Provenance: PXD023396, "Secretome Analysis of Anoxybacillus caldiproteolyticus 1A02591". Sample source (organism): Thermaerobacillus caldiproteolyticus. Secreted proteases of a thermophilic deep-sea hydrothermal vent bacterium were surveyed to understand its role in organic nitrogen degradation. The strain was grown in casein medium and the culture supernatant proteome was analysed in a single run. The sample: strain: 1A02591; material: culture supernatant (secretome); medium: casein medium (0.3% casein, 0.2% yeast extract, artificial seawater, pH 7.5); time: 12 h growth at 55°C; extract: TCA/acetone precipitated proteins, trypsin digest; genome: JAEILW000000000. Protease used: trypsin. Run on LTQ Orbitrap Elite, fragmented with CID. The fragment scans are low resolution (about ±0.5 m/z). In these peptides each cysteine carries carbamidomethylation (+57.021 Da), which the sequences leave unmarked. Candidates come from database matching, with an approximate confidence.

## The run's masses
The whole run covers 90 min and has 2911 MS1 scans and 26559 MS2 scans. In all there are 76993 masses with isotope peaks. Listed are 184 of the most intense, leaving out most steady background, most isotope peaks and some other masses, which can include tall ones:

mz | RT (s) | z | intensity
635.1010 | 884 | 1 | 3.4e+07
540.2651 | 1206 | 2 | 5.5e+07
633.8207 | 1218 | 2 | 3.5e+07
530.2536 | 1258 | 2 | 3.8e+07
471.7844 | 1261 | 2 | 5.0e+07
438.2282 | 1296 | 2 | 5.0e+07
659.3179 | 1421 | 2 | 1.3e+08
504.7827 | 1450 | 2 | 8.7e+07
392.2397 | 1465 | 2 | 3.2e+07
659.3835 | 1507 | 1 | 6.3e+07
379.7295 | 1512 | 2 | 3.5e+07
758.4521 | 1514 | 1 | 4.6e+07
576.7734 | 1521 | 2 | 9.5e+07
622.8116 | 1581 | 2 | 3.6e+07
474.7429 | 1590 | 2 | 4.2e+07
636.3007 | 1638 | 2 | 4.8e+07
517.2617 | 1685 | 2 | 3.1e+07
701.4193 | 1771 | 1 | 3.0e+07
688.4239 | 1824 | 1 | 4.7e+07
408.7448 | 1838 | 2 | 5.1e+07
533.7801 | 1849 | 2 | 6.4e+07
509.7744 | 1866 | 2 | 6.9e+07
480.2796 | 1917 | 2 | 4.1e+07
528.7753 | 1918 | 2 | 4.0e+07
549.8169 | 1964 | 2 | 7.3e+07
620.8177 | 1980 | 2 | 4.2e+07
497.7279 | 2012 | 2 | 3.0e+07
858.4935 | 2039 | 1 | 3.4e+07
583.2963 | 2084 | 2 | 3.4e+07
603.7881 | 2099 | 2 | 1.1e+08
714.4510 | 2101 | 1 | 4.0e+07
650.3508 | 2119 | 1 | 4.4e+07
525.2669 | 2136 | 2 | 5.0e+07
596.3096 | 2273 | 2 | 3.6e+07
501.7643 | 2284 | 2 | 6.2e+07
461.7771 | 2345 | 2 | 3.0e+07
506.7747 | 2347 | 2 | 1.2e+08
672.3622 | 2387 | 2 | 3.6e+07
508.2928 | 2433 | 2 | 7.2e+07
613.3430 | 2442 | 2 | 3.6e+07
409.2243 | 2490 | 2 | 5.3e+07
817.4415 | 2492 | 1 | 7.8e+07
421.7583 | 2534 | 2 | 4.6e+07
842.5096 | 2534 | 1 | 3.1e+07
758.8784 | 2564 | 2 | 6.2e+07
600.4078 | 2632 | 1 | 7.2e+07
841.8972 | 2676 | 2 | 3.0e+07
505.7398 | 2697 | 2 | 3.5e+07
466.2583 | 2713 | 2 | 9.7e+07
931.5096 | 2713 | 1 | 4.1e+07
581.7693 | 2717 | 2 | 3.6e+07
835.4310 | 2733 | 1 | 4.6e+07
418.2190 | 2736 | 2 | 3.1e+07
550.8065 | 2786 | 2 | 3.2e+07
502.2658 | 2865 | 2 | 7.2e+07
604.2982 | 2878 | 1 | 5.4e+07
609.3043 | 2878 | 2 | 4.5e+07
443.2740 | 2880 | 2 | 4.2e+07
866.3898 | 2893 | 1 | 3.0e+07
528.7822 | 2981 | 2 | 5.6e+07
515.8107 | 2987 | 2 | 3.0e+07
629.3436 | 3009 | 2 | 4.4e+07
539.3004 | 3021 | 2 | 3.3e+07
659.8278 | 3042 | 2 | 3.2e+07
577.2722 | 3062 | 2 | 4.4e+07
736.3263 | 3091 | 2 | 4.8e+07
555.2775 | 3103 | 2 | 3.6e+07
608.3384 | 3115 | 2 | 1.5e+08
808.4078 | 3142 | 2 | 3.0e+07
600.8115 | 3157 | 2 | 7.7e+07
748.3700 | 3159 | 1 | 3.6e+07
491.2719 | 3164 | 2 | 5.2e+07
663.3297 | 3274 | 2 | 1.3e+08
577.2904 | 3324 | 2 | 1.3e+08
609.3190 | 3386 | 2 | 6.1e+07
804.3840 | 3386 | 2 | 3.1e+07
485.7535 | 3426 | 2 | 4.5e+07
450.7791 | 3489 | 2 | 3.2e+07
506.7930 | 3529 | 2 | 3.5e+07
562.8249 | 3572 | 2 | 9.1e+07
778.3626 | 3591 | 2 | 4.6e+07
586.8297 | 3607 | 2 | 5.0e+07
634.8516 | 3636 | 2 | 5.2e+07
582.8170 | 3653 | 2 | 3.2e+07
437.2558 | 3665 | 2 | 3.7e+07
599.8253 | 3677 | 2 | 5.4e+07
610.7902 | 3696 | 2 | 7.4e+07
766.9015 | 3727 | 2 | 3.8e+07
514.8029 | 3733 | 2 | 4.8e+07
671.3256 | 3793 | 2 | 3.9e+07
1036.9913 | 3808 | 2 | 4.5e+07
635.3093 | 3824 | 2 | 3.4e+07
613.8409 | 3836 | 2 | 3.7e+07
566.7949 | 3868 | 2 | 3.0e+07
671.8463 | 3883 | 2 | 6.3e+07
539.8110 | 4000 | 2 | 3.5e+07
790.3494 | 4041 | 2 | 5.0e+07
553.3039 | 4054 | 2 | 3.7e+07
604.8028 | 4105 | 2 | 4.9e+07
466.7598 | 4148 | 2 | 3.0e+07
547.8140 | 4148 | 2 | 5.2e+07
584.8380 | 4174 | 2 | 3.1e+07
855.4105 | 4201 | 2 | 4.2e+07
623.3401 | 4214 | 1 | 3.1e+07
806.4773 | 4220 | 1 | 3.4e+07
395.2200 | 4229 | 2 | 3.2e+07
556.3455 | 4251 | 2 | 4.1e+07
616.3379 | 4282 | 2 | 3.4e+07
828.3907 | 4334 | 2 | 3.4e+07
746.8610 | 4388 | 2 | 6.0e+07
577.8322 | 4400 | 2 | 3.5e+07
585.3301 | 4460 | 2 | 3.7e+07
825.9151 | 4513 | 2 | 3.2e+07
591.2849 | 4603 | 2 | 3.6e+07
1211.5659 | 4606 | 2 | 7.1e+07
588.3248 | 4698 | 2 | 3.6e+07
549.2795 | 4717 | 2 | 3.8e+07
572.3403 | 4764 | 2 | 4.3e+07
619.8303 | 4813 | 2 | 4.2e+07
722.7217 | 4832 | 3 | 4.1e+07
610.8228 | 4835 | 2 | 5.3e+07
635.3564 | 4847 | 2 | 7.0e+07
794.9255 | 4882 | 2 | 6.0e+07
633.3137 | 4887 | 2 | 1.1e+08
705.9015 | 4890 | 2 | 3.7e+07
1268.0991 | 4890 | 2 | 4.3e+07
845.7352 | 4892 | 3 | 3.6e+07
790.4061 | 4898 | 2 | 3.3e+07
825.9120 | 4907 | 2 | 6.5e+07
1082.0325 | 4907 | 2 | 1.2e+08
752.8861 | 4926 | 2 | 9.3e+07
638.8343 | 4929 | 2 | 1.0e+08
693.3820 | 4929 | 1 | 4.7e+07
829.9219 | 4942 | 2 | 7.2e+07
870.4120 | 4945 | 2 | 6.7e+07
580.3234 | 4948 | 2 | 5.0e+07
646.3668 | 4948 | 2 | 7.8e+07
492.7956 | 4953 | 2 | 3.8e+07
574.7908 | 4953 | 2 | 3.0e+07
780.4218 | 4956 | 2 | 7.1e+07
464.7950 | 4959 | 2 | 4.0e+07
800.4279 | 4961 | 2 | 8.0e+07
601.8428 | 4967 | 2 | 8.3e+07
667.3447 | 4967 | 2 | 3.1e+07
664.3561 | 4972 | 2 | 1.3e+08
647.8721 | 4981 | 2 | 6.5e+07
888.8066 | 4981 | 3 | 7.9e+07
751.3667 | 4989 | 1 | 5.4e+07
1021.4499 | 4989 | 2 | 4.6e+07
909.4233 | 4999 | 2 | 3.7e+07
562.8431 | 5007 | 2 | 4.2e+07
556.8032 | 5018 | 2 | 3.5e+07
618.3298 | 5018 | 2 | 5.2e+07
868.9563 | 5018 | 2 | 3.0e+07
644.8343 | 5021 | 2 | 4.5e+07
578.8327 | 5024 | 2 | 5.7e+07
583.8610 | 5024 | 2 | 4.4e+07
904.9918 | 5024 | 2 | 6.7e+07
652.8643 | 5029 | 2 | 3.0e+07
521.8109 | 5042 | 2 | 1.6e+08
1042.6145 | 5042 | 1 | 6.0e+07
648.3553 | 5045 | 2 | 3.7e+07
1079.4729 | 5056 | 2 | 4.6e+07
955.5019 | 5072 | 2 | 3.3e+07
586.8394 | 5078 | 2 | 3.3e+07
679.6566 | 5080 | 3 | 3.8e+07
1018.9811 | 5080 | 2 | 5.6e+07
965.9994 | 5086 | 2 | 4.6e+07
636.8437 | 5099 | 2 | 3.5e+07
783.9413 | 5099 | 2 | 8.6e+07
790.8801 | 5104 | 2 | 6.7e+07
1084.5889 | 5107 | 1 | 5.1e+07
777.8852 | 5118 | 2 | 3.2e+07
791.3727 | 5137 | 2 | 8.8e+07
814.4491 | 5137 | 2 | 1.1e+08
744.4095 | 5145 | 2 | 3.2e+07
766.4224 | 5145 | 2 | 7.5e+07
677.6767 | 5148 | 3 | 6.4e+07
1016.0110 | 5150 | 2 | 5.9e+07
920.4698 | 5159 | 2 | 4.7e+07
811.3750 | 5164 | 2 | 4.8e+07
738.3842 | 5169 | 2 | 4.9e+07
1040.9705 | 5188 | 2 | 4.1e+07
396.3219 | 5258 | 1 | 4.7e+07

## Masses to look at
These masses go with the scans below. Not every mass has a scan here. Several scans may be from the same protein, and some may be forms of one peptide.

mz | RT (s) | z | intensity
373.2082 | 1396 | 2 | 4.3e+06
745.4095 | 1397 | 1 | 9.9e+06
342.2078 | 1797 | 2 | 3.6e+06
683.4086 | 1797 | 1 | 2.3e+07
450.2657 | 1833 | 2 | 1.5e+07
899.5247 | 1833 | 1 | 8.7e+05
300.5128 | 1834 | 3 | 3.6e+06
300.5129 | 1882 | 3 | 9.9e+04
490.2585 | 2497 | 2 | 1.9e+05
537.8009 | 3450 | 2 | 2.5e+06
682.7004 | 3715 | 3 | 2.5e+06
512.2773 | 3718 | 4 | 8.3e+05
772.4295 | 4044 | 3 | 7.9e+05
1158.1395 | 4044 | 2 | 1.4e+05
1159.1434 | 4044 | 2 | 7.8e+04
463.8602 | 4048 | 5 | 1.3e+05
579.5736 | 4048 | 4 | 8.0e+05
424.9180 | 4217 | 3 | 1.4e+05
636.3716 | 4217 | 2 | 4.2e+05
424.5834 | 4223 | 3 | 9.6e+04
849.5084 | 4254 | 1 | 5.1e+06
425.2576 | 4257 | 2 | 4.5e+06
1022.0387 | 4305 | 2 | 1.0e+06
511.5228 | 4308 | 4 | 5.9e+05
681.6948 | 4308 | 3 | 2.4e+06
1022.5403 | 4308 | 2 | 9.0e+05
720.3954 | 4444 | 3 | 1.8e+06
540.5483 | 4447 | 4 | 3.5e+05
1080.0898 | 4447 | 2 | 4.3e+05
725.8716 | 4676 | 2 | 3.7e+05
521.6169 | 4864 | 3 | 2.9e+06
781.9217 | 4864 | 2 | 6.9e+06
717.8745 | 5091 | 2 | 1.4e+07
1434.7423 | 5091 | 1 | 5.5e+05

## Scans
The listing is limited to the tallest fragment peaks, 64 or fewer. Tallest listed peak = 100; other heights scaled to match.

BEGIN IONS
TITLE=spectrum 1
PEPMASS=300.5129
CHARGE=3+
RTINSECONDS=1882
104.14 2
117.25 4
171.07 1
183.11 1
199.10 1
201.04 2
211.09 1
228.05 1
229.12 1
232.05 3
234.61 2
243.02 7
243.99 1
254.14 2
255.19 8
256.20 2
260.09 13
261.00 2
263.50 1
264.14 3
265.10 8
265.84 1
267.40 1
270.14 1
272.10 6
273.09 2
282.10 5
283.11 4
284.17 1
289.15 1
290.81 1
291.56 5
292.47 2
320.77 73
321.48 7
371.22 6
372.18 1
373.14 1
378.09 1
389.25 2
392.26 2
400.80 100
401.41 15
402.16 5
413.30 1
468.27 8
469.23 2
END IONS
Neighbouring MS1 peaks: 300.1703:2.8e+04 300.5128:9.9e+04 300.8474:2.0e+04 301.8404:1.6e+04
Labelled peaks:
mz,ion
371.22,y3 +PVR
264.14,y4++ +R
320.77,y5++ +L
400.80,y6++ +C
260.09,b2 +VC
265.10,b4++ +LR
232.05,a2
372.18,y3 isotope
Best candidate: VCLRPVR (prob. 0.98)

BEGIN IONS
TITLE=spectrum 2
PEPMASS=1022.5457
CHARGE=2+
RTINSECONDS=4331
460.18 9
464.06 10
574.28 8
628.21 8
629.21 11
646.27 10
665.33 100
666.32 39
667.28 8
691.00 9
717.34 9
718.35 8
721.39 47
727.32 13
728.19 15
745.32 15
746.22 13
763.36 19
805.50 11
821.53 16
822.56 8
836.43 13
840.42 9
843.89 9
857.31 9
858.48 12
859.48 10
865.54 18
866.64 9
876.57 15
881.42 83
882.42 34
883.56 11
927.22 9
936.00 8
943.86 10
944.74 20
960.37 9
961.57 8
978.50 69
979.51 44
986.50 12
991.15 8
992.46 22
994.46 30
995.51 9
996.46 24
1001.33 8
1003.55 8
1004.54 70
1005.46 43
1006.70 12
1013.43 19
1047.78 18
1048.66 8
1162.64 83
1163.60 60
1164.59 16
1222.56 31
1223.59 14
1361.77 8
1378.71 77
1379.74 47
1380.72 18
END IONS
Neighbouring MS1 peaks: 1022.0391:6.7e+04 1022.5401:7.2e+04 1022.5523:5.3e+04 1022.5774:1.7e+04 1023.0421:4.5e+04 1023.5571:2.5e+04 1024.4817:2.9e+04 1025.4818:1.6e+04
Labelled peaks:
mz,ion
881.42,y7
996.46,y8 +D
1222.56,y10 +PE
1378.71,y11 +R
821.53,b8
1162.64,b11 +PED
763.36,y6-NH3
978.50,y8-H2O
665.33,y5 or b7
822.56,b8 isotope
882.42,y7 isotope
979.51,y8-H2O isotope
1163.60,b11 isotope
1223.59,y10 isotope
1379.74,y11 isotope
Best candidate: GVPSPVKRPEDTDMVIFR selected as M+1 (prob. 0.65)

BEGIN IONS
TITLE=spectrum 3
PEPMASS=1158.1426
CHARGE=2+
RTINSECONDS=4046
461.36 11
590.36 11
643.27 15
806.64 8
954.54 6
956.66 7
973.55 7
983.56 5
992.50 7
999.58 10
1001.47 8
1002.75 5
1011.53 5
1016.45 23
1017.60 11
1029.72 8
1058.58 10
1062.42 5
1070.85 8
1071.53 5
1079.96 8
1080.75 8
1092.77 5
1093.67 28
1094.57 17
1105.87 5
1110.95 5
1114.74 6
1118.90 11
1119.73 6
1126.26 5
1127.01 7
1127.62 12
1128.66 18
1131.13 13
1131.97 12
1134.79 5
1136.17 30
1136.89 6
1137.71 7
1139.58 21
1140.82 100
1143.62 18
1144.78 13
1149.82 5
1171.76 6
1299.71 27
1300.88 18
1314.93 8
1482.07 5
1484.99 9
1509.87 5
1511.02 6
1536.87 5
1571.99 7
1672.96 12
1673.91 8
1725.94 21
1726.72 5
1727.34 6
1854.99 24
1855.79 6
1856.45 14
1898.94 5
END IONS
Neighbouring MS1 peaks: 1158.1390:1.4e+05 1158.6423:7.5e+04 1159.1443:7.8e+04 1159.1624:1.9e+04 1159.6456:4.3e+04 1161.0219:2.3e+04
Labelled peaks:
mz,ion
461.36,y4
590.36,y5 +E
1016.45,y9
1314.93,y12 +GIK
1484.99,y14 +GI
1571.99,y15 +S
1672.96,y16 +T
1898.94,y18 +PE
643.27,b5
1001.47,b9
1058.58,b10 +G
1171.76,b11 +I
1299.71,b12 +K
1509.87,b14 +PI
1725.94,b16 +SE
1854.99,b17 +E
956.66,b18++ +G
999.58,y9-NH3
1127.62,y10-NH3
983.56,b9-H2O
973.55,a9
1143.62,a11
1017.60,y9 isotope
1300.88,b12 isotope
1673.91,y16 isotope
Best candidate: IRFPETSGIGIKPISEEGTKR (prob. 0.99)

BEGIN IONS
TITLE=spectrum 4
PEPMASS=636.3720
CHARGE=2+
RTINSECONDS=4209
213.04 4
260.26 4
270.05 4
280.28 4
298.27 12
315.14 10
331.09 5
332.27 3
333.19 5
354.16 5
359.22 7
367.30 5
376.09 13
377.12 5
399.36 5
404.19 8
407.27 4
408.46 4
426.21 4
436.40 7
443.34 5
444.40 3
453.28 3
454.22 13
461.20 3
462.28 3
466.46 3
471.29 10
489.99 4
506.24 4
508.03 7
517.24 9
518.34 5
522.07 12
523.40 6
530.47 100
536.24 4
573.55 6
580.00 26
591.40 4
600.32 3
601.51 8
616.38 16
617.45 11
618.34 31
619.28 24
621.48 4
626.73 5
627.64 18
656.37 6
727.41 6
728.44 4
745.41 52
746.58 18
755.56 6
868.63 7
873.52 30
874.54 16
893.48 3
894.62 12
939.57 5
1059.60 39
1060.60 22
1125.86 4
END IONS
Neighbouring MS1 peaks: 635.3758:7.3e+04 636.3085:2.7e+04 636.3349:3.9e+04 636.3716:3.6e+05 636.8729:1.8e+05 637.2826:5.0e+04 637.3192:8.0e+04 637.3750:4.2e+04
Labelled peaks:
mz,ion
333.19,y3 +GEK
404.19,y4 +A
517.24,y5 +L
616.38,y6 +V
745.41,y7 +E
873.52,y8 +K
1059.60,y9 +W
530.47,y9++
580.00,y10++ +V
213.04,b2 +IV
399.36,b3 +W
656.37,b5 +KE
755.56,b6 +V
868.63,b7 +L
939.57,b8 +A
315.14,y3-H2O
627.64,precursor-H2O++
746.58,y7 isotope
874.54,y8 isotope
1060.60,y9 isotope
Best candidate: IVWKEVLAGEK (prob. 0.99)

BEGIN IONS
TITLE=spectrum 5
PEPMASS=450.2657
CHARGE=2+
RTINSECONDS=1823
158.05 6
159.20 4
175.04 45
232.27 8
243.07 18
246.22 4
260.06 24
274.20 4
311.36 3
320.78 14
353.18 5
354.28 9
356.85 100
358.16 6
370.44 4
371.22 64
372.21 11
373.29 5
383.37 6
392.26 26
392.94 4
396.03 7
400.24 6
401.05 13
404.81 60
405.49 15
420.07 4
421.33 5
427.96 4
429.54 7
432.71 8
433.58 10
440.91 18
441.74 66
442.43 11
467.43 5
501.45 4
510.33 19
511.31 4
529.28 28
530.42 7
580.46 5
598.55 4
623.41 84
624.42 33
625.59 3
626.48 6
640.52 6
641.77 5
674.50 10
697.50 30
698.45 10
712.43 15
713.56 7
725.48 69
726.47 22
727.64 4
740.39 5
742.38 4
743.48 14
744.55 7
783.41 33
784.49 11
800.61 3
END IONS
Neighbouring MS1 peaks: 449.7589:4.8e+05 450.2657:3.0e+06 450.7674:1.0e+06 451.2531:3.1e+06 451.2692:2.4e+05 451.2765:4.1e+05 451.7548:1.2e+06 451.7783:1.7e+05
The same neutral mass as scan 1, in a different charge state. The peaks in common include scan 1's b2, y3, y5++ and y6++.
Labelled peaks:
mz,ion
175.04,y1 +R
274.20,y2 +V
371.22,y3 +P
640.52,y5 +LR
320.78,y5++
401.05,y6++ +C
260.06,b2 +VC
529.28,b4 +LR
725.48,b6 +PV
158.05,y1-NH3
353.18,y3-H2O
510.33,y4-NH3
623.41,y5-NH3
783.41,y6-NH3
243.07,b2-NH3
354.28,y3-NH3 or b6-H2O++
441.74,precursor-H2O++
372.21,y3 isotope
530.42,b4 isotope
624.42,y5-NH3 isotope
726.47,b6 isotope
784.49,y6-NH3 isotope
Best candidate: VCLRPVR (prob. 0.99)

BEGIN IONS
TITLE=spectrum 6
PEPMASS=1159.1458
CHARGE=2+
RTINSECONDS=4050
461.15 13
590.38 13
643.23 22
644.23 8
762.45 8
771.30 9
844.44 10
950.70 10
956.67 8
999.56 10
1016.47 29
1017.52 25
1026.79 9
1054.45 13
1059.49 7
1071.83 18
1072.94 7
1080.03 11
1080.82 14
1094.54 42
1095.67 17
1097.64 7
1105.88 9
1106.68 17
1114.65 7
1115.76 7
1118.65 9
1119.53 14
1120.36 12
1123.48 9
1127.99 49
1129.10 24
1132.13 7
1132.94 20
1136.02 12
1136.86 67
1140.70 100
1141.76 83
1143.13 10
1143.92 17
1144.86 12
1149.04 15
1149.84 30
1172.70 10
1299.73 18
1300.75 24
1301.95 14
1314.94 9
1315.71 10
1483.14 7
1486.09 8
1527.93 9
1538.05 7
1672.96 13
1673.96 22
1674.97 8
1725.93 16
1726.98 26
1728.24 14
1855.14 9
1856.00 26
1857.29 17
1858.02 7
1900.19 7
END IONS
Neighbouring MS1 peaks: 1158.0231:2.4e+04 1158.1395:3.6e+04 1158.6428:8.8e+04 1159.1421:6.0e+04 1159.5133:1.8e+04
Labelled peaks:
mz,ion
461.15,y4
590.38,y5 +E
1016.47,y9
1314.94,y12 +GIK
1672.96,y16
643.23,b5
1299.73,b12
1725.93,b16
1855.14,b17 +E
956.67,b18++ +G
999.56,y9-NH3
1149.04,precursor-H2O++
644.23,b5 isotope
Best candidate: IRFPETSGIGIKPISEEGTKR selected as M+2 (prob. 0.70)

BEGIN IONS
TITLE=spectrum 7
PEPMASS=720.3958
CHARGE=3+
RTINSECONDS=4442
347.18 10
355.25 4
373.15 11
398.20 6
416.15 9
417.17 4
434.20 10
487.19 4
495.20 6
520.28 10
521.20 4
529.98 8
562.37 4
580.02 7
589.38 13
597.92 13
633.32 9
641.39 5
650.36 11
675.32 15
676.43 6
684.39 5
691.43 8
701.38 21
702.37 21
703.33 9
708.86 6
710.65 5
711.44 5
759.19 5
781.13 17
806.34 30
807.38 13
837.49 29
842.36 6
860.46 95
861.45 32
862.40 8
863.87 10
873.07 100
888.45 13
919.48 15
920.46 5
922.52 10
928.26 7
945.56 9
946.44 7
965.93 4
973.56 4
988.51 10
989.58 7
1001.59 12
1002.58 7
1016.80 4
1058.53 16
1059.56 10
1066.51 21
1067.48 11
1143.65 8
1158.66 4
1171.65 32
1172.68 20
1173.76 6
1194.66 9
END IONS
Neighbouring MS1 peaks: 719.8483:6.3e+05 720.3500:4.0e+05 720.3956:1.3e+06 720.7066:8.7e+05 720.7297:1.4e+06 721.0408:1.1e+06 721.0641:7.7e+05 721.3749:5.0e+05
Relative to scan 3, the neutral mass is about 156.11 Da lighter. The peaks in common include that scan's b9, b10 and b11. Moved by the same mass: scan 3's y5 to 434.20 (y4 here), y9 to 860.46 (y8 here), y12 to 1158.66 (y11 here).
Labelled peaks:
mz,ion
434.20,y4
860.46,y8
988.51,y9 +K
1158.66,y11 +GI
580.02,y11++
759.19,y15++
945.56,y18++ +FPE
888.45,b8
1001.59,b9 +I
1058.53,b10 +G
529.98,b10++
1171.65,b11 +I
633.32,y6-NH3
842.36,y8-H2O
641.39,b12-H2O++
973.56,a9
416.15,b7++ or y4-H2O
650.36,y6 or b12++
919.48,b17-NH3++ or b17-H2O++
861.45,y8 isotope
989.58,y9 isotope
1002.58,b9 isotope
1059.56,b10 isotope
1172.68,b11 isotope
Best candidate: IRFPETSGIGIKPISEEGTK (prob. 0.99)

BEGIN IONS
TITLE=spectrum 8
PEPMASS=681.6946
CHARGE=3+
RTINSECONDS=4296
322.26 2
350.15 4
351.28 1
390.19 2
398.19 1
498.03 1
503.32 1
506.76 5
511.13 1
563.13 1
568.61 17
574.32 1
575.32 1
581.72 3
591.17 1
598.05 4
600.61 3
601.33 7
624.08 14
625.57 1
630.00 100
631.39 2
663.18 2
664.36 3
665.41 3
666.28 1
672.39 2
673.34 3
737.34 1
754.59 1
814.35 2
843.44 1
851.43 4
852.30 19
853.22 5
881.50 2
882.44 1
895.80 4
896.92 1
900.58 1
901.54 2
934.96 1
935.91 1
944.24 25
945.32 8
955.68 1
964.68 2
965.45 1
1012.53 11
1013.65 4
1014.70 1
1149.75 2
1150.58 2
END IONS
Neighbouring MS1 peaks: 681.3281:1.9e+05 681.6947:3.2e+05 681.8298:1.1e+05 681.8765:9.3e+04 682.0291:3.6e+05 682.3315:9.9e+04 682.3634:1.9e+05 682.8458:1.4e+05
Labelled peaks:
mz,ion
322.26,y2 +FR
852.30,y14++
568.61,y14+++
895.80,y15++ +S
944.24,y16++ +P
630.00,y16+++
581.72,b11++
Best candidate: GVPSPVKRPEDTDMVIFR (prob. 0.90)

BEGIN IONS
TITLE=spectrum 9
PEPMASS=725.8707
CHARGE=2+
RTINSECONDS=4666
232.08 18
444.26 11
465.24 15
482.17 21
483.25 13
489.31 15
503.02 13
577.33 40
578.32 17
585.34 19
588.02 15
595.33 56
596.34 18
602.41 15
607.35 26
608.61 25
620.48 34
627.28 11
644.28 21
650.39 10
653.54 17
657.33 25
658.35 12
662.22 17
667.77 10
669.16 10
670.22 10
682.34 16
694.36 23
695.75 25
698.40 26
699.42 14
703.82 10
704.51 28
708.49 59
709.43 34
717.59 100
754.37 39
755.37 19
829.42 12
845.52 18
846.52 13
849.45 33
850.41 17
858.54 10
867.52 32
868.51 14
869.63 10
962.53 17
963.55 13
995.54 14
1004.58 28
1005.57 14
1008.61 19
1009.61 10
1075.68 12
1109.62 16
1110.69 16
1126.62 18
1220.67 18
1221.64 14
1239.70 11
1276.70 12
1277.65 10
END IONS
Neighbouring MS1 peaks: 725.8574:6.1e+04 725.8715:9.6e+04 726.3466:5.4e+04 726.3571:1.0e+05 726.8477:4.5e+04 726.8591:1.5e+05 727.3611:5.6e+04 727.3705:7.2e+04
Labelled peaks:
mz,ion
607.35,y5
849.45,y7 +QN
962.53,y8 +L
1109.62,y9 +F
489.31,b4
602.41,b5 +L
1276.70,b11
850.41,y7 isotope
963.55,y8 isotope
1277.65,b11 isotope
Best candidate: VIEFLQNEM[Oxidation]GVR (prob. 0.90)

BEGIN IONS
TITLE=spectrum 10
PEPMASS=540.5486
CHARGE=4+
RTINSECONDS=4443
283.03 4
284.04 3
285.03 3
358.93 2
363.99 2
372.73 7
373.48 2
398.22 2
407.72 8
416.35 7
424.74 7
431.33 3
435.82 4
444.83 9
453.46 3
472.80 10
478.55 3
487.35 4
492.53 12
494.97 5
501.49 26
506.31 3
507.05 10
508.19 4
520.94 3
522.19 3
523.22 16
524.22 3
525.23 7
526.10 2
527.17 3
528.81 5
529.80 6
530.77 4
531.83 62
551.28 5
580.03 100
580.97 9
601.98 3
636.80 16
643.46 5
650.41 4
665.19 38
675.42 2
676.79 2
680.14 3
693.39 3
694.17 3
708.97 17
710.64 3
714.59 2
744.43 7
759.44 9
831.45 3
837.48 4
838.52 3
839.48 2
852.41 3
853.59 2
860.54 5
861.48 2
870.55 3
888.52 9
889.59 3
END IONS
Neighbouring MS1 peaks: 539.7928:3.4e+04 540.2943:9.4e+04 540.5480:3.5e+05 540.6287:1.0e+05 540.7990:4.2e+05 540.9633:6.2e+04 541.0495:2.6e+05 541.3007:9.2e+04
Labelled peaks:
mz,ion
580.03,y11++
636.80,y12++ +I
665.19,y13++ +G
472.80,y14+++ +S
643.46,b5
744.43,b6 +T
831.45,b7 +S
888.52,b8 +G
444.83,b8++
501.49,b9++ +I
492.53,b9-H2O++
889.59,b8 isotope
Best candidate: IRFPETSGIGIKPISEEGTK (prob. 0.90)

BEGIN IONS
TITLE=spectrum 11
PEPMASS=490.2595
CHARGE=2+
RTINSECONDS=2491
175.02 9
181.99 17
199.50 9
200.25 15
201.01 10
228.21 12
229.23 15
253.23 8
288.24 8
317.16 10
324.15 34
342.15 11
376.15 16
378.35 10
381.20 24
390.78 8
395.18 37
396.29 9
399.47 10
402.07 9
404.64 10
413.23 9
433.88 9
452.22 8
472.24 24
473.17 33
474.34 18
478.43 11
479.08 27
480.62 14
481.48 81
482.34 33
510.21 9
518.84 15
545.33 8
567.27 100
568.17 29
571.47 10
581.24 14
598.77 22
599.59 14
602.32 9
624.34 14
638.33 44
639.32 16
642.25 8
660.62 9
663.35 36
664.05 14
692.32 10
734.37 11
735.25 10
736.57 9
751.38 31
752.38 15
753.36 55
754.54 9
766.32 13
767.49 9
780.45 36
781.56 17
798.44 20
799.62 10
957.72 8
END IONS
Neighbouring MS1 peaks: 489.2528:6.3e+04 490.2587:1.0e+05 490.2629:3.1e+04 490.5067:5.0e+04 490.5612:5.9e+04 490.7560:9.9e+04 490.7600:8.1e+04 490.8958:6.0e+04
Labelled peaks:
mz,ion
181.99,y1 +Y
253.23,y2 +A
381.20,y3 +K
510.21,y4 +E
567.27,y5 +G
638.33,y6 +A
751.38,y7 +L
376.15,y7++
229.23,b2 +EV
342.15,b3 +L
413.23,b4 +A
798.44,b8
734.37,y7-NH3
324.15,b3-H2O
395.18,b4-H2O
452.22,b5-H2O
581.24,b6-H2O
780.45,b8-H2O
481.48,precursor-H2O++
396.29,b4-H2O isotope
568.17,y5 isotope
639.32,y6 isotope
752.38,y7 isotope
781.56,b8-H2O isotope
799.62,b8 isotope
Best candidate: EVLAGEKAY (prob. 0.99)

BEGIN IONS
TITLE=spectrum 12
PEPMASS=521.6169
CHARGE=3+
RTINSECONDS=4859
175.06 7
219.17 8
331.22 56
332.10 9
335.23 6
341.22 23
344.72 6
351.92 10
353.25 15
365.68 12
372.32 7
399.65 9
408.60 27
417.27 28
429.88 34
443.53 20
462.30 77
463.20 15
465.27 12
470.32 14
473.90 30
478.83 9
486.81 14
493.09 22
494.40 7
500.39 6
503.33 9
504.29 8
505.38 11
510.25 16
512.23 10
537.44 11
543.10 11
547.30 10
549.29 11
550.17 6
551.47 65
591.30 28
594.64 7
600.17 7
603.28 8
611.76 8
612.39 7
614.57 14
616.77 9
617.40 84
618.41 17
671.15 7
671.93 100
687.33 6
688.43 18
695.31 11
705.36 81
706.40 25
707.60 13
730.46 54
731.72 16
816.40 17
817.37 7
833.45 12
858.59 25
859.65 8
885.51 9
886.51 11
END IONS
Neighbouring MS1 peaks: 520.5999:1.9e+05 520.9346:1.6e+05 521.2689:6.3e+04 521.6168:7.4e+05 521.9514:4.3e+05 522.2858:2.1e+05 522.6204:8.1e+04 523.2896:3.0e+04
Labelled peaks:
mz,ion
175.06,y1 +R
331.22,y3 +GV
462.30,y4 +M
591.30,y5 +E
705.36,y6 +N
353.25,y6++
833.45,y7 +Q
417.27,y7++
473.90,y8++ +L
547.30,y9++ +F
611.76,y10++ +E
341.22,b3 +KVI
470.32,b4 +E
617.40,b5 +F
730.46,b6 +L
365.68,b6++
858.59,b7 +Q
429.88,b7++
486.81,b8++ +N
551.47,b9++ +E
616.77,b10++ +M
687.33,y6-H2O
816.40,y7-NH3
463.20,y4 isotope
618.41,b5 isotope
706.40,y6 isotope
817.37,y7-NH3 isotope
859.65,b7 isotope
Best candidate: KVIEFLQNEMGVR (prob. 0.99)

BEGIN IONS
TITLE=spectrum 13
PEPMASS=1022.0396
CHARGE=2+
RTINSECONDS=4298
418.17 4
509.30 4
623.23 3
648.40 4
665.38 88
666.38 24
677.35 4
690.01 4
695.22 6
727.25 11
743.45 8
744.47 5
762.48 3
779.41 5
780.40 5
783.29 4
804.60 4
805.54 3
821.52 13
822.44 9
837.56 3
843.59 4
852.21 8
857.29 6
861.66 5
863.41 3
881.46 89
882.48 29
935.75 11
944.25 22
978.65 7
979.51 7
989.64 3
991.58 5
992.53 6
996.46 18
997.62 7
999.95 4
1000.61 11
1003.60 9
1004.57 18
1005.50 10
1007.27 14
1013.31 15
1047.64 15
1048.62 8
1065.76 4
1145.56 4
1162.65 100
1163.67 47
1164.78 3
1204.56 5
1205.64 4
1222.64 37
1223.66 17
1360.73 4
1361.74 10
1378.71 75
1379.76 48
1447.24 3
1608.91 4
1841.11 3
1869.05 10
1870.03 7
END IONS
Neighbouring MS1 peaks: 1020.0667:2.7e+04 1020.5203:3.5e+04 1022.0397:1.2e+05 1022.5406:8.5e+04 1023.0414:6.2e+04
Labelled peaks:
mz,ion
780.40,y6
881.46,y7 +T
996.46,y8 +D
1222.64,y10 +PE
1378.71,y11 +R
852.21,y14++ +PVK
944.25,y16++ +PS
821.52,b8
1047.64,b10 +PE
1162.65,b11 +D
1608.91,b15
1869.05,b17 +IF
418.17,y3-NH3
762.48,y6-H2O
863.41,y7-H2O
979.51,y8-NH3
1204.56,y10-H2O
804.60,b8-NH3
1145.56,b11-NH3
509.30,a6
665.38,y5 or b7
1361.74,b13-NH3 or y11-NH3
1013.31,precursor-H2O++
822.44,b8 isotope
882.48,y7 isotope
997.62,y8 isotope
1048.62,b10 isotope
1163.67,b11 isotope
1223.66,y10 isotope
1379.76,y11 isotope
Best candidate: GVPSPVKRPEDTDMVIFR (prob. 0.99)

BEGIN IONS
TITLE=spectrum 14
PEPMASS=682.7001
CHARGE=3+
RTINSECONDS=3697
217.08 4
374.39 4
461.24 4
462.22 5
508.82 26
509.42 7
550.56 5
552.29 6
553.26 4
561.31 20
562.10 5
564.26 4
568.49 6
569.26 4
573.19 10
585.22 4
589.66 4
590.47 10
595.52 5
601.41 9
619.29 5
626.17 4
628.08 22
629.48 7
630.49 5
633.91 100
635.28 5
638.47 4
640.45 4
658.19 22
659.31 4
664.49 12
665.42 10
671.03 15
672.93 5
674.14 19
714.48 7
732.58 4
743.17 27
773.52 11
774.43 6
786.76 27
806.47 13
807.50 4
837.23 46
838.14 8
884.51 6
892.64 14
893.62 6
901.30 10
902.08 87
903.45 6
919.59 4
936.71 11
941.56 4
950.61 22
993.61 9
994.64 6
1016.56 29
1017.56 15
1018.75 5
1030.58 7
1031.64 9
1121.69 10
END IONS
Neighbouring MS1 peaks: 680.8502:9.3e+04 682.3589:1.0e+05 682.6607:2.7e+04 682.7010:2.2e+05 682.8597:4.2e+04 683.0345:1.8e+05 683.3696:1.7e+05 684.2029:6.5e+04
Compared with scan 3, the neutral mass is about 269.19 Da lighter. The peaks in common include that scan's y4, y5 and y9. Shifted by that mass: that scan's b5 to 374.39 (b3 here), b9 to 732.58 (b7 here), b12 to 1030.58 (b10 here).
Labelled peaks:
mz,ion
461.24,y4
590.47,y5 +E
806.47,y7 +SE
919.59,y8 +I
1016.56,y9 +P
508.82,y9++
629.48,y11++ +IK
658.19,y12++ +G
743.17,y14++ +GI
786.76,y15++ +S
837.23,y16++ +T
633.91,y18+++ +PE
374.39,b3 +FPE
619.29,b6 +TSG
732.58,b7 +I
1030.58,b10 +GIK
664.49,b13++ +PIS
936.71,b18++
892.64,y17-H2O++
884.51,b9-H2O
217.08,a2
573.19,y10++ or y5-NH3
601.41,b6-H2O or y17+++
807.50,y7 isotope
1017.56,y9 isotope
Best candidate: FPETSGIGIKPISEEGTKR (prob. 0.99)

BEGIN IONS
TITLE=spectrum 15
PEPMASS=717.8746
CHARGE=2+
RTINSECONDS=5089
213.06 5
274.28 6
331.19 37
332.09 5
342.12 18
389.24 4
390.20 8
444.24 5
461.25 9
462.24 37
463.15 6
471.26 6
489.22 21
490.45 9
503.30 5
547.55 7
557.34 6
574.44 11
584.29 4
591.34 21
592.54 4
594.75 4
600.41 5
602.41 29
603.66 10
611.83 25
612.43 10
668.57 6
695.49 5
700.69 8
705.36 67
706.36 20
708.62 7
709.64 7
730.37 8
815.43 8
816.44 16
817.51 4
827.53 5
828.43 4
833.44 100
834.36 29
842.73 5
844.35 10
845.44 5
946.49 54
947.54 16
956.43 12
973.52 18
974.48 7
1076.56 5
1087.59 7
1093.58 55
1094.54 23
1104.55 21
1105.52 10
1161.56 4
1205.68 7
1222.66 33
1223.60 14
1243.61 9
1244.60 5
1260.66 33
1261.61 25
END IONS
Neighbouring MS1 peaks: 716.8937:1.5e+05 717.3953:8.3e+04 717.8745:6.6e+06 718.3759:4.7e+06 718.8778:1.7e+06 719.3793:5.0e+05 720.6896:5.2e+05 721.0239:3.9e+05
Against scan 9, the neutral mass is about 15.99 Da lighter. The peaks in common include that scan's b4 and b5. Shifted by that mass: scan 9's b11 to 1260.66, y5 to 591.34, y7 to 833.44, y8 to 946.49, y9 to 1093.58.
Labelled peaks:
mz,ion
274.28,y2 +VR
331.19,y3 +G
462.24,y4 +M
591.34,y5 +E
705.36,y6 +N
833.44,y7 +Q
946.49,y8 +L
1093.58,y9 +F
1222.66,y10 +E
611.83,y10++
668.57,y11++ +I
213.06,b2 +VI
342.12,b3 +E
489.22,b4 +F
602.41,b5 +L
730.37,b6 +Q
844.35,b7 +N
973.52,b8 +E
1104.55,b9 +M
1161.56,b10 +G
1260.66,b11 +V
444.24,y4-H2O
815.43,y7-H2O
1205.68,y10-NH3
471.26,b4-H2O
584.29,b5-H2O
827.53,b7-NH3
956.43,b8-NH3
1087.59,b9-NH3
1243.61,b11-NH3
461.25,a4
574.44,a5
816.44,a7 or y7-NH3
463.15,y4 isotope
706.36,y6 isotope
834.36,y7 isotope
845.44,b7 isotope
947.54,y8 isotope
974.48,b8 isotope
1094.54,y9 isotope
1105.52,b9 isotope
1223.60,y10 isotope
1244.60,b11-NH3 isotope
1261.61,b11 isotope
Best candidate: VIEFLQNEMGVR (prob. 0.99)

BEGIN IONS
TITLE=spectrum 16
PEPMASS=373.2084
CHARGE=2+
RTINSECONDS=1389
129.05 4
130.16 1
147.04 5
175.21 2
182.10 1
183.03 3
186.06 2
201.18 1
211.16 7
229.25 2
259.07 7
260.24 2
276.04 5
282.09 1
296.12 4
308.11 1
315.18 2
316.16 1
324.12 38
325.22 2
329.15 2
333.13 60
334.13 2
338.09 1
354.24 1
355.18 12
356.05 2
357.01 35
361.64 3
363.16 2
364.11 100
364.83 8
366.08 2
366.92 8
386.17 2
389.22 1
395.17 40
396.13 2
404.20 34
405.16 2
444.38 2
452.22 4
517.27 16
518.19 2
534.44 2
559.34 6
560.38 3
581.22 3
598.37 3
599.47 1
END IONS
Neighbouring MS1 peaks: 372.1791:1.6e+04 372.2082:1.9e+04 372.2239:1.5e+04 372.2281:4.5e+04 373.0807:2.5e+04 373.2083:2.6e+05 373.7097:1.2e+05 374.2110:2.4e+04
Relative to scan 11, this peptide measures about 234.10 Da lighter. Moved by the same mass: that scan's y3 to 147.04 (y1 here), y4 to 276.04 (y2 here), y5 to 333.13 (y3 here), y6 to 404.20 (y4 here), y7 to 517.27 (y5 here).
Labelled peaks:
mz,ion
147.04,y1 +K
276.04,y2 +E
333.13,y3 +G
404.20,y4 +A
517.27,y5 +L
129.05,y1-H2O
315.18,y3-H2O
598.37,y6-H2O
211.16,b2-H2O
324.12,b3-H2O
395.17,b4-H2O
452.22,b5-H2O
581.22,b6-H2O
364.11,precursor-H2O++
396.13,b4-H2O isotope
405.16,y4 isotope
518.19,y5 isotope
599.47,y6-H2O isotope
Best candidate: EVLAGEK (prob. 0.95)

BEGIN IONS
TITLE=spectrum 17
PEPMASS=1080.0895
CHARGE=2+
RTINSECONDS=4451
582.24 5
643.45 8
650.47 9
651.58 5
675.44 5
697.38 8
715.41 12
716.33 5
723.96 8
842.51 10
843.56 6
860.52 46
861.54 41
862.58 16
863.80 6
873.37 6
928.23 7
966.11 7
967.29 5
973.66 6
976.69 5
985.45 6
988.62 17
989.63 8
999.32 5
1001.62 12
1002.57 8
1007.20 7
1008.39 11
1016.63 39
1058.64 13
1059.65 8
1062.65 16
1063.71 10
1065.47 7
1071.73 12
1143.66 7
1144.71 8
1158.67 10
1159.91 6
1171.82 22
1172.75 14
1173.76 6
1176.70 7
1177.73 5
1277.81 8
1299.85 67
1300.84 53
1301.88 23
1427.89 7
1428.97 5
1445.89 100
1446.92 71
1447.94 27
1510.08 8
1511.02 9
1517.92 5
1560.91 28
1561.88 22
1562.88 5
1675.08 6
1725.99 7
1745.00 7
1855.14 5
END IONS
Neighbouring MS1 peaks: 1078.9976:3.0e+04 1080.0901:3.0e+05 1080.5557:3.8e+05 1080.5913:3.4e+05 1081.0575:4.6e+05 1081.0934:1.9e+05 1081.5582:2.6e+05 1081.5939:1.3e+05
Same neutral mass as scan 7, in a different charge state and at about the same time. The peaks in common include scan 7's b9, b10, b11, y8, y9 and y11.
Labelled peaks:
mz,ion
650.47,y6
860.52,y8 +PI
988.62,y9 +K
1158.67,y11 +GI
643.45,b5
1001.62,b9
1058.64,b10 +G
1171.82,b11 +I
1299.85,b12 +K
1510.08,b14 +PI
1855.14,b17 +SEE
1007.20,b19++ +GT
842.51,y8-H2O
973.66,a9
1143.66,a11
651.58,y6 isotope
989.63,y9 isotope
1002.57,b9 isotope
1059.65,b10 isotope
1172.75,b11 isotope
1300.84,b12 isotope
1511.02,b14 isotope
Best candidate: IRFPETSGIGIKPISEEGTK (prob. 0.90)

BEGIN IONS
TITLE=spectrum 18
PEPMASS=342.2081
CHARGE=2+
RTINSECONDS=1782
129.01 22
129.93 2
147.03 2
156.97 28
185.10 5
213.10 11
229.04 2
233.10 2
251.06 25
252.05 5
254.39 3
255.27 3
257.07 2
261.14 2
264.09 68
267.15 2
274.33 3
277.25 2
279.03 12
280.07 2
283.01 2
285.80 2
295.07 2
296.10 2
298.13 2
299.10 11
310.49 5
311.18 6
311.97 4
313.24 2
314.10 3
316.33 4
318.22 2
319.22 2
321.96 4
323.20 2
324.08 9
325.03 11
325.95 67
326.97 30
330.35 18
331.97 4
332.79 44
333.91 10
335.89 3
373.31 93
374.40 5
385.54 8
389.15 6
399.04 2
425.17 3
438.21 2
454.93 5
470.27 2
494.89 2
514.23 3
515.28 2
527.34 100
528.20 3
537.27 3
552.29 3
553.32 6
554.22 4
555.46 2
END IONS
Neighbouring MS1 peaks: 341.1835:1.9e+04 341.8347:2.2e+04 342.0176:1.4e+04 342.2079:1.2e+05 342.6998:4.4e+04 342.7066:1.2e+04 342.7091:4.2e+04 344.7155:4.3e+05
Labelled peaks:
mz,ion
147.03,y1 +K
527.34,y5
264.09,y5++
156.97,b2 +GV
438.21,b5 +PSP
537.27,b6 +V
129.01,a2 or y1-H2O
332.79,precursor-H2O++
528.20,y5 isotope
Best candidate: GVPSPVK (prob. 0.85)

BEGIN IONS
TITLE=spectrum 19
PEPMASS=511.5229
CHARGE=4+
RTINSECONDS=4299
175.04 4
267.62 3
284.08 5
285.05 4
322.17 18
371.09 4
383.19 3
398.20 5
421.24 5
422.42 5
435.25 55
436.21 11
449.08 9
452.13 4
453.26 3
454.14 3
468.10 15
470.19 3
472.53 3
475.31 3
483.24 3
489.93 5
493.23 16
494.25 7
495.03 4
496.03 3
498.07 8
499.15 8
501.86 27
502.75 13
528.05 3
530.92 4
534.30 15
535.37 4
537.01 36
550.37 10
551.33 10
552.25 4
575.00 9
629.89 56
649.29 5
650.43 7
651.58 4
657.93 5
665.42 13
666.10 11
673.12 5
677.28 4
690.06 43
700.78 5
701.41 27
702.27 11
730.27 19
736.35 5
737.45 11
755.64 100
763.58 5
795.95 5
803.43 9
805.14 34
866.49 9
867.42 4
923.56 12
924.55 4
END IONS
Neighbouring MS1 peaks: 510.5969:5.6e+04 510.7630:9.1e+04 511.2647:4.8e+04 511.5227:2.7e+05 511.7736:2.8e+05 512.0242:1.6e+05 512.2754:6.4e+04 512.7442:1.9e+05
Labelled peaks:
mz,ion
175.04,y1 +R
322.17,y2 +F
435.25,y3 +I
534.30,y4 +V
267.62,y4++
629.89,y16+++
755.64,b14++
805.14,b15++ +V
537.01,b15+++
575.00,b16+++ +I
665.42,b7 or y5
690.06,y11++ or b13++
803.43,y13++ or b8-H2O
436.21,y3 isotope
535.37,y4 isotope
Best candidate: GVPSPVKRPEDTDMVIFR (prob. 0.99)

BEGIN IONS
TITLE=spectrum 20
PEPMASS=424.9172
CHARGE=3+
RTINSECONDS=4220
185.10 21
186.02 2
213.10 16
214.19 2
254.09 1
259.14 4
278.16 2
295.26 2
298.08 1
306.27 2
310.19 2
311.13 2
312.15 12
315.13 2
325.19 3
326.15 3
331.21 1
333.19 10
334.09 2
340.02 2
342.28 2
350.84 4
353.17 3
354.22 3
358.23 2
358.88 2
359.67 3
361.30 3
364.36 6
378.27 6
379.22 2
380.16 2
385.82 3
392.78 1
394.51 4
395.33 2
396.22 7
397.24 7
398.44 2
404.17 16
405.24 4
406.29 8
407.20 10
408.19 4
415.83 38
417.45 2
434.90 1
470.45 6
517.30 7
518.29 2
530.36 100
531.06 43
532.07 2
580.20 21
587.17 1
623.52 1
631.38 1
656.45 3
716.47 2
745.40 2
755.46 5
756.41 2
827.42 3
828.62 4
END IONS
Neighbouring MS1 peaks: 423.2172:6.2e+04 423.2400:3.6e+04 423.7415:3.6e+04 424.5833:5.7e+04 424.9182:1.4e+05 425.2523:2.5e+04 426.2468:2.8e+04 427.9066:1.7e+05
Labelled peaks:
mz,ion
333.19,y3 +GEK
404.17,y4 +A
517.30,y5 +L
745.40,y7 +EV
530.36,y9++ +WK
580.20,y10++ +V
213.10,b2 +IV
656.45,b5 +WKE
755.46,b6 +V
378.27,b6++
470.45,b8++ +LA
185.10,a2
405.24,y4 isotope
518.29,y5 isotope
756.41,b6 isotope
Best candidate: IVWKEVLAGEK selected as M+1 (prob. 0.99)

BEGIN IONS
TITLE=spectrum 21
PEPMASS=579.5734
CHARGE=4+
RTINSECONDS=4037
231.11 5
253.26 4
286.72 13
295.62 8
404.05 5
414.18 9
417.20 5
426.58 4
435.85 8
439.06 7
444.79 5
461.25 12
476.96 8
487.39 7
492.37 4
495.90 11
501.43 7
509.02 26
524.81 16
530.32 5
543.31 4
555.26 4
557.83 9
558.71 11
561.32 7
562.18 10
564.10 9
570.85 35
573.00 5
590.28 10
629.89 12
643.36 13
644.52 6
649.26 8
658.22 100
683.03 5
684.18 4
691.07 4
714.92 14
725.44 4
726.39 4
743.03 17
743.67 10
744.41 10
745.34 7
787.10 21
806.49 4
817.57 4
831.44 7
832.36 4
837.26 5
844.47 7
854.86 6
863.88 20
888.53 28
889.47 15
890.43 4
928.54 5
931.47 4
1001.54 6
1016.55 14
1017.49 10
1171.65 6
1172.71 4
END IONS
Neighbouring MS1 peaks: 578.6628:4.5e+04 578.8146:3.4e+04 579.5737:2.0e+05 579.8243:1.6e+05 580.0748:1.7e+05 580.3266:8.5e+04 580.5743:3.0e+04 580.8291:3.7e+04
The same neutral mass as scan 3, at another charge and at about the same time. The peaks in common include scan 3's b5, b9, b11, y4, y5 and y9.
Labelled peaks:
mz,ion
461.25,y4
231.11,y4++
590.28,y5 +E
295.62,y5++
806.49,y7 +SE
1016.55,y9 +PI
509.02,y9++
573.00,y10++ +K
658.22,y12++ +GI
476.96,y13+++ +I
743.03,y14++ +G
495.90,y14+++
524.81,y15+++ +S
558.71,y16+++ +T
417.20,b3 +IRF
643.36,b5 +PE
744.41,b6 +T
831.44,b7 +S
888.53,b8 +G
444.79,b8++
1001.54,b9 +I
501.43,b9++
1171.65,b11 +GI
863.88,b16++
253.26,b2-NH3
726.39,b6-H2O
644.52,b5 isotope
832.36,b7 isotope
889.47,b8 isotope
1017.49,y9 isotope
1172.71,b11 isotope
Best candidate: IRFPETSGIGIKPISEEGTKR (prob. 0.99)

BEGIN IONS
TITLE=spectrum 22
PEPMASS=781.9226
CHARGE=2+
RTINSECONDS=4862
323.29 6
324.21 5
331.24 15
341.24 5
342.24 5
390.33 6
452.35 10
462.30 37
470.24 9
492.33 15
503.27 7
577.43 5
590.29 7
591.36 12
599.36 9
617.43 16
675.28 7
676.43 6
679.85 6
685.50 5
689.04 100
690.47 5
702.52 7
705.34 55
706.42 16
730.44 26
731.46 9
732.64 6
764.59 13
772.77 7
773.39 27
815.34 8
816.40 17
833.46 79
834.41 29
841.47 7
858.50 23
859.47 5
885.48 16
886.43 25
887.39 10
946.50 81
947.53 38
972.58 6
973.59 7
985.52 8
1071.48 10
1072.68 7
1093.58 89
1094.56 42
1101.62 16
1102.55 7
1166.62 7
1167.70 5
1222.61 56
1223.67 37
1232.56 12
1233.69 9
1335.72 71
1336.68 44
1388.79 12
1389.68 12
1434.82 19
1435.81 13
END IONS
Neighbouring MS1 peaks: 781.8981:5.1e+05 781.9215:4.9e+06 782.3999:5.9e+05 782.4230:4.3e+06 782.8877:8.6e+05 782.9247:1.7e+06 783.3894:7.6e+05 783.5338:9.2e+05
The same neutral mass as scan 12, in a different charge state and at about the same time. The peaks in common include that scan's b5, b6, b7, y3, y4, y5, y6 and y7.
Labelled peaks:
mz,ion
331.24,y3 +GVR
462.30,y4 +M
591.36,y5 +E
705.34,y6 +N
833.46,y7 +Q
946.50,y8 +L
1093.58,y9 +F
1222.61,y10 +E
1335.72,y11 +I
1434.82,y12 +V
341.24,b3 +KVI
470.24,b4 +E
617.43,b5 +F
730.44,b6 +L
858.50,b7 +Q
972.58,b8 +N
1101.62,b9 +E
1232.56,b10 +M
1388.79,b12 +GV
815.34,y7-H2O
816.40,y7-NH3
323.29,b3-H2O
452.35,b4-H2O
599.36,b5-H2O
841.47,b7-NH3
702.52,a6
706.42,y6 isotope
731.46,b6 isotope
834.41,y7 isotope
859.47,b7 isotope
947.53,y8 isotope
1094.56,y9 isotope
1102.55,b9 isotope
1223.67,y10 isotope
1233.69,b10 isotope
1336.68,y11 isotope
1389.68,b12 isotope
1435.81,y12 isotope
Best candidate: KVIEFLQNEMGVR (prob. 0.99)

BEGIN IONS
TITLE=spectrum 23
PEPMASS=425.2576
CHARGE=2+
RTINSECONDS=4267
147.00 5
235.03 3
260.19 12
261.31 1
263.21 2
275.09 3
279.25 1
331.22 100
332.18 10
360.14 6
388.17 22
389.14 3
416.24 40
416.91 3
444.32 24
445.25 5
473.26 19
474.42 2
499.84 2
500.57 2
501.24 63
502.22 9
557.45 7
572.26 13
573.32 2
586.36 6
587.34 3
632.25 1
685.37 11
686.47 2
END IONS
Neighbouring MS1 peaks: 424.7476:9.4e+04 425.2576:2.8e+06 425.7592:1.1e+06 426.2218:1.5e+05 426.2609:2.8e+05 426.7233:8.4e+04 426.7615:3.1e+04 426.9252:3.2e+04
Labelled peaks:
mz,ion
147.00,y1 +K
260.19,y2 +I
331.22,y3 +A
444.32,y4 +I
557.45,y5 +I
275.09,b2-H2O
388.17,b3-H2O
501.24,b4-H2O
572.26,b5-H2O
685.37,b6-H2O
416.24,precursor-H2O++
445.25,y4 isotope
502.22,b4-H2O isotope
686.47,b6-H2O isotope
Best candidate: EYIIAIK (prob. 0.99)

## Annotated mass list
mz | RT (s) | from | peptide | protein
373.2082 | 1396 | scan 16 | EVLAGEK | Isocitrate dehydrogenase [NADP] (A0A7V9Z4B3)
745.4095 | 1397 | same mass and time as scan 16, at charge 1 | EVLAGEK | Isocitrate dehydrogenase [NADP] (A0A7V9Z4B3)
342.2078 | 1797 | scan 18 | GVPSPVK | Isocitrate dehydrogenase [NADP] (A0A7V9Z4B3)
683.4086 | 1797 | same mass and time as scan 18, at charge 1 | GVPSPVK | Isocitrate dehydrogenase [NADP] (A0A7V9Z4B3)
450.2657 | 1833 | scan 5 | VCLRPVR | Isocitrate dehydrogenase [NADP] (A0A7V9Z4B3)
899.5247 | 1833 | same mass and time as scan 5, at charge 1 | VCLRPVR | Isocitrate dehydrogenase [NADP] (A0A7V9Z4B3)
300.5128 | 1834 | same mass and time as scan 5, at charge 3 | VCLRPVR | Isocitrate dehydrogenase [NADP] (A0A7V9Z4B3)
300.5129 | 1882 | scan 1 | VCLRPVR | Isocitrate dehydrogenase [NADP] (A0A7V9Z4B3)
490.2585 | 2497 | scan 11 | EVLAGEKAY | Isocitrate dehydrogenase [NADP] (A0A7V9Z4B3)
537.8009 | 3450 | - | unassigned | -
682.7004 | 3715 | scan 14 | FPETSGIGIKPISEEGTKR | Isocitrate dehydrogenase [NADP] (A0A7V9Z4B3)
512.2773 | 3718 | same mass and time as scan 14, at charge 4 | FPETSGIGIKPISEEGTKR | Isocitrate dehydrogenase [NADP] (A0A7V9Z4B3)
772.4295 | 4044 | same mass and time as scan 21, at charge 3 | IRFPETSGIGIKPISEEGTKR | Isocitrate dehydrogenase [NADP] (A0A7V9Z4B3)
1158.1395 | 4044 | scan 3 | IRFPETSGIGIKPISEEGTKR | Isocitrate dehydrogenase [NADP] (A0A7V9Z4B3)
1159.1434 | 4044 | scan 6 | IRFPETSGIGIKPISEEGTKR selected as M+2 (uncertain) | Isocitrate dehydrogenase [NADP] (A0A7V9Z4B3), if the peptide is right
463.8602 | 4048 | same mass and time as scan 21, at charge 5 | IRFPETSGIGIKPISEEGTKR | Isocitrate dehydrogenase [NADP] (A0A7V9Z4B3)
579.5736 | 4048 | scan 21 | IRFPETSGIGIKPISEEGTKR | Isocitrate dehydrogenase [NADP] (A0A7V9Z4B3)
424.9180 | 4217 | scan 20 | IVWKEVLAGEK selected as M+1 | Isocitrate dehydrogenase [NADP] (A0A7V9Z4B3)
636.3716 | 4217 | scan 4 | IVWKEVLAGEK | Isocitrate dehydrogenase [NADP] (A0A7V9Z4B3)
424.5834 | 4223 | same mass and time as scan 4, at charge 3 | IVWKEVLAGEK | Isocitrate dehydrogenase [NADP] (A0A7V9Z4B3)
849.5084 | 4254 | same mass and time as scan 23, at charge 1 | EYIIAIK | Isocitrate dehydrogenase [NADP] (A0A7V9Z4B3)
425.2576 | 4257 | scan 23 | EYIIAIK | Isocitrate dehydrogenase [NADP] (A0A7V9Z4B3)
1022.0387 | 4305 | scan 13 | GVPSPVKRPEDTDMVIFR | Isocitrate dehydrogenase [NADP] (A0A7V9Z4B3)
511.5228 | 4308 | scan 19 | GVPSPVKRPEDTDMVIFR | Isocitrate dehydrogenase [NADP] (A0A7V9Z4B3)
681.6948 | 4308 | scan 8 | GVPSPVKRPEDTDMVIFR | Isocitrate dehydrogenase [NADP] (A0A7V9Z4B3)
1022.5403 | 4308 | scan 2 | GVPSPVKRPEDTDMVIFR selected as M+1 (uncertain) | Isocitrate dehydrogenase [NADP] (A0A7V9Z4B3), if the peptide is right
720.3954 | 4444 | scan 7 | IRFPETSGIGIKPISEEGTK | Isocitrate dehydrogenase [NADP] (A0A7V9Z4B3)
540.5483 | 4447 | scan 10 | IRFPETSGIGIKPISEEGTK | Isocitrate dehydrogenase [NADP] (A0A7V9Z4B3)
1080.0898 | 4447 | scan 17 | IRFPETSGIGIKPISEEGTK | Isocitrate dehydrogenase [NADP] (A0A7V9Z4B3)
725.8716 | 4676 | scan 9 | VIEFLQNEM[Oxidation]GVR | Isocitrate dehydrogenase [NADP] (A0A7V9Z4B3)
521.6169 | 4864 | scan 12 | KVIEFLQNEMGVR | Isocitrate dehydrogenase [NADP] (A0A7V9Z4B3)
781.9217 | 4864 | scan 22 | KVIEFLQNEMGVR | Isocitrate dehydrogenase [NADP] (A0A7V9Z4B3)
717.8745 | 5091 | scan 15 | VIEFLQNEMGVR | Isocitrate dehydrogenase [NADP] (A0A7V9Z4B3)
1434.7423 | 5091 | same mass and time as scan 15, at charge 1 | VIEFLQNEMGVR | Isocitrate dehydrogenase [NADP] (A0A7V9Z4B3)

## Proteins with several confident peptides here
- Scans 1, 3, 4, 5, 7, 8, 9, 10, 11, 12, 13, 14, 15, 16, 17, 18, 19, 20, 21, 22 and 23: 12 peptides of Isocitrate dehydrogenase [NADP] (HNR31_000536, A0A7V9Z4B3, Thermaerobacillus caldiproteolyticus). These scans cover residues 56-68, 85-91, 117-123, 127-144, 165-177 and 179-199 of its 424 residues. Scans 2 and 6 may belong here too.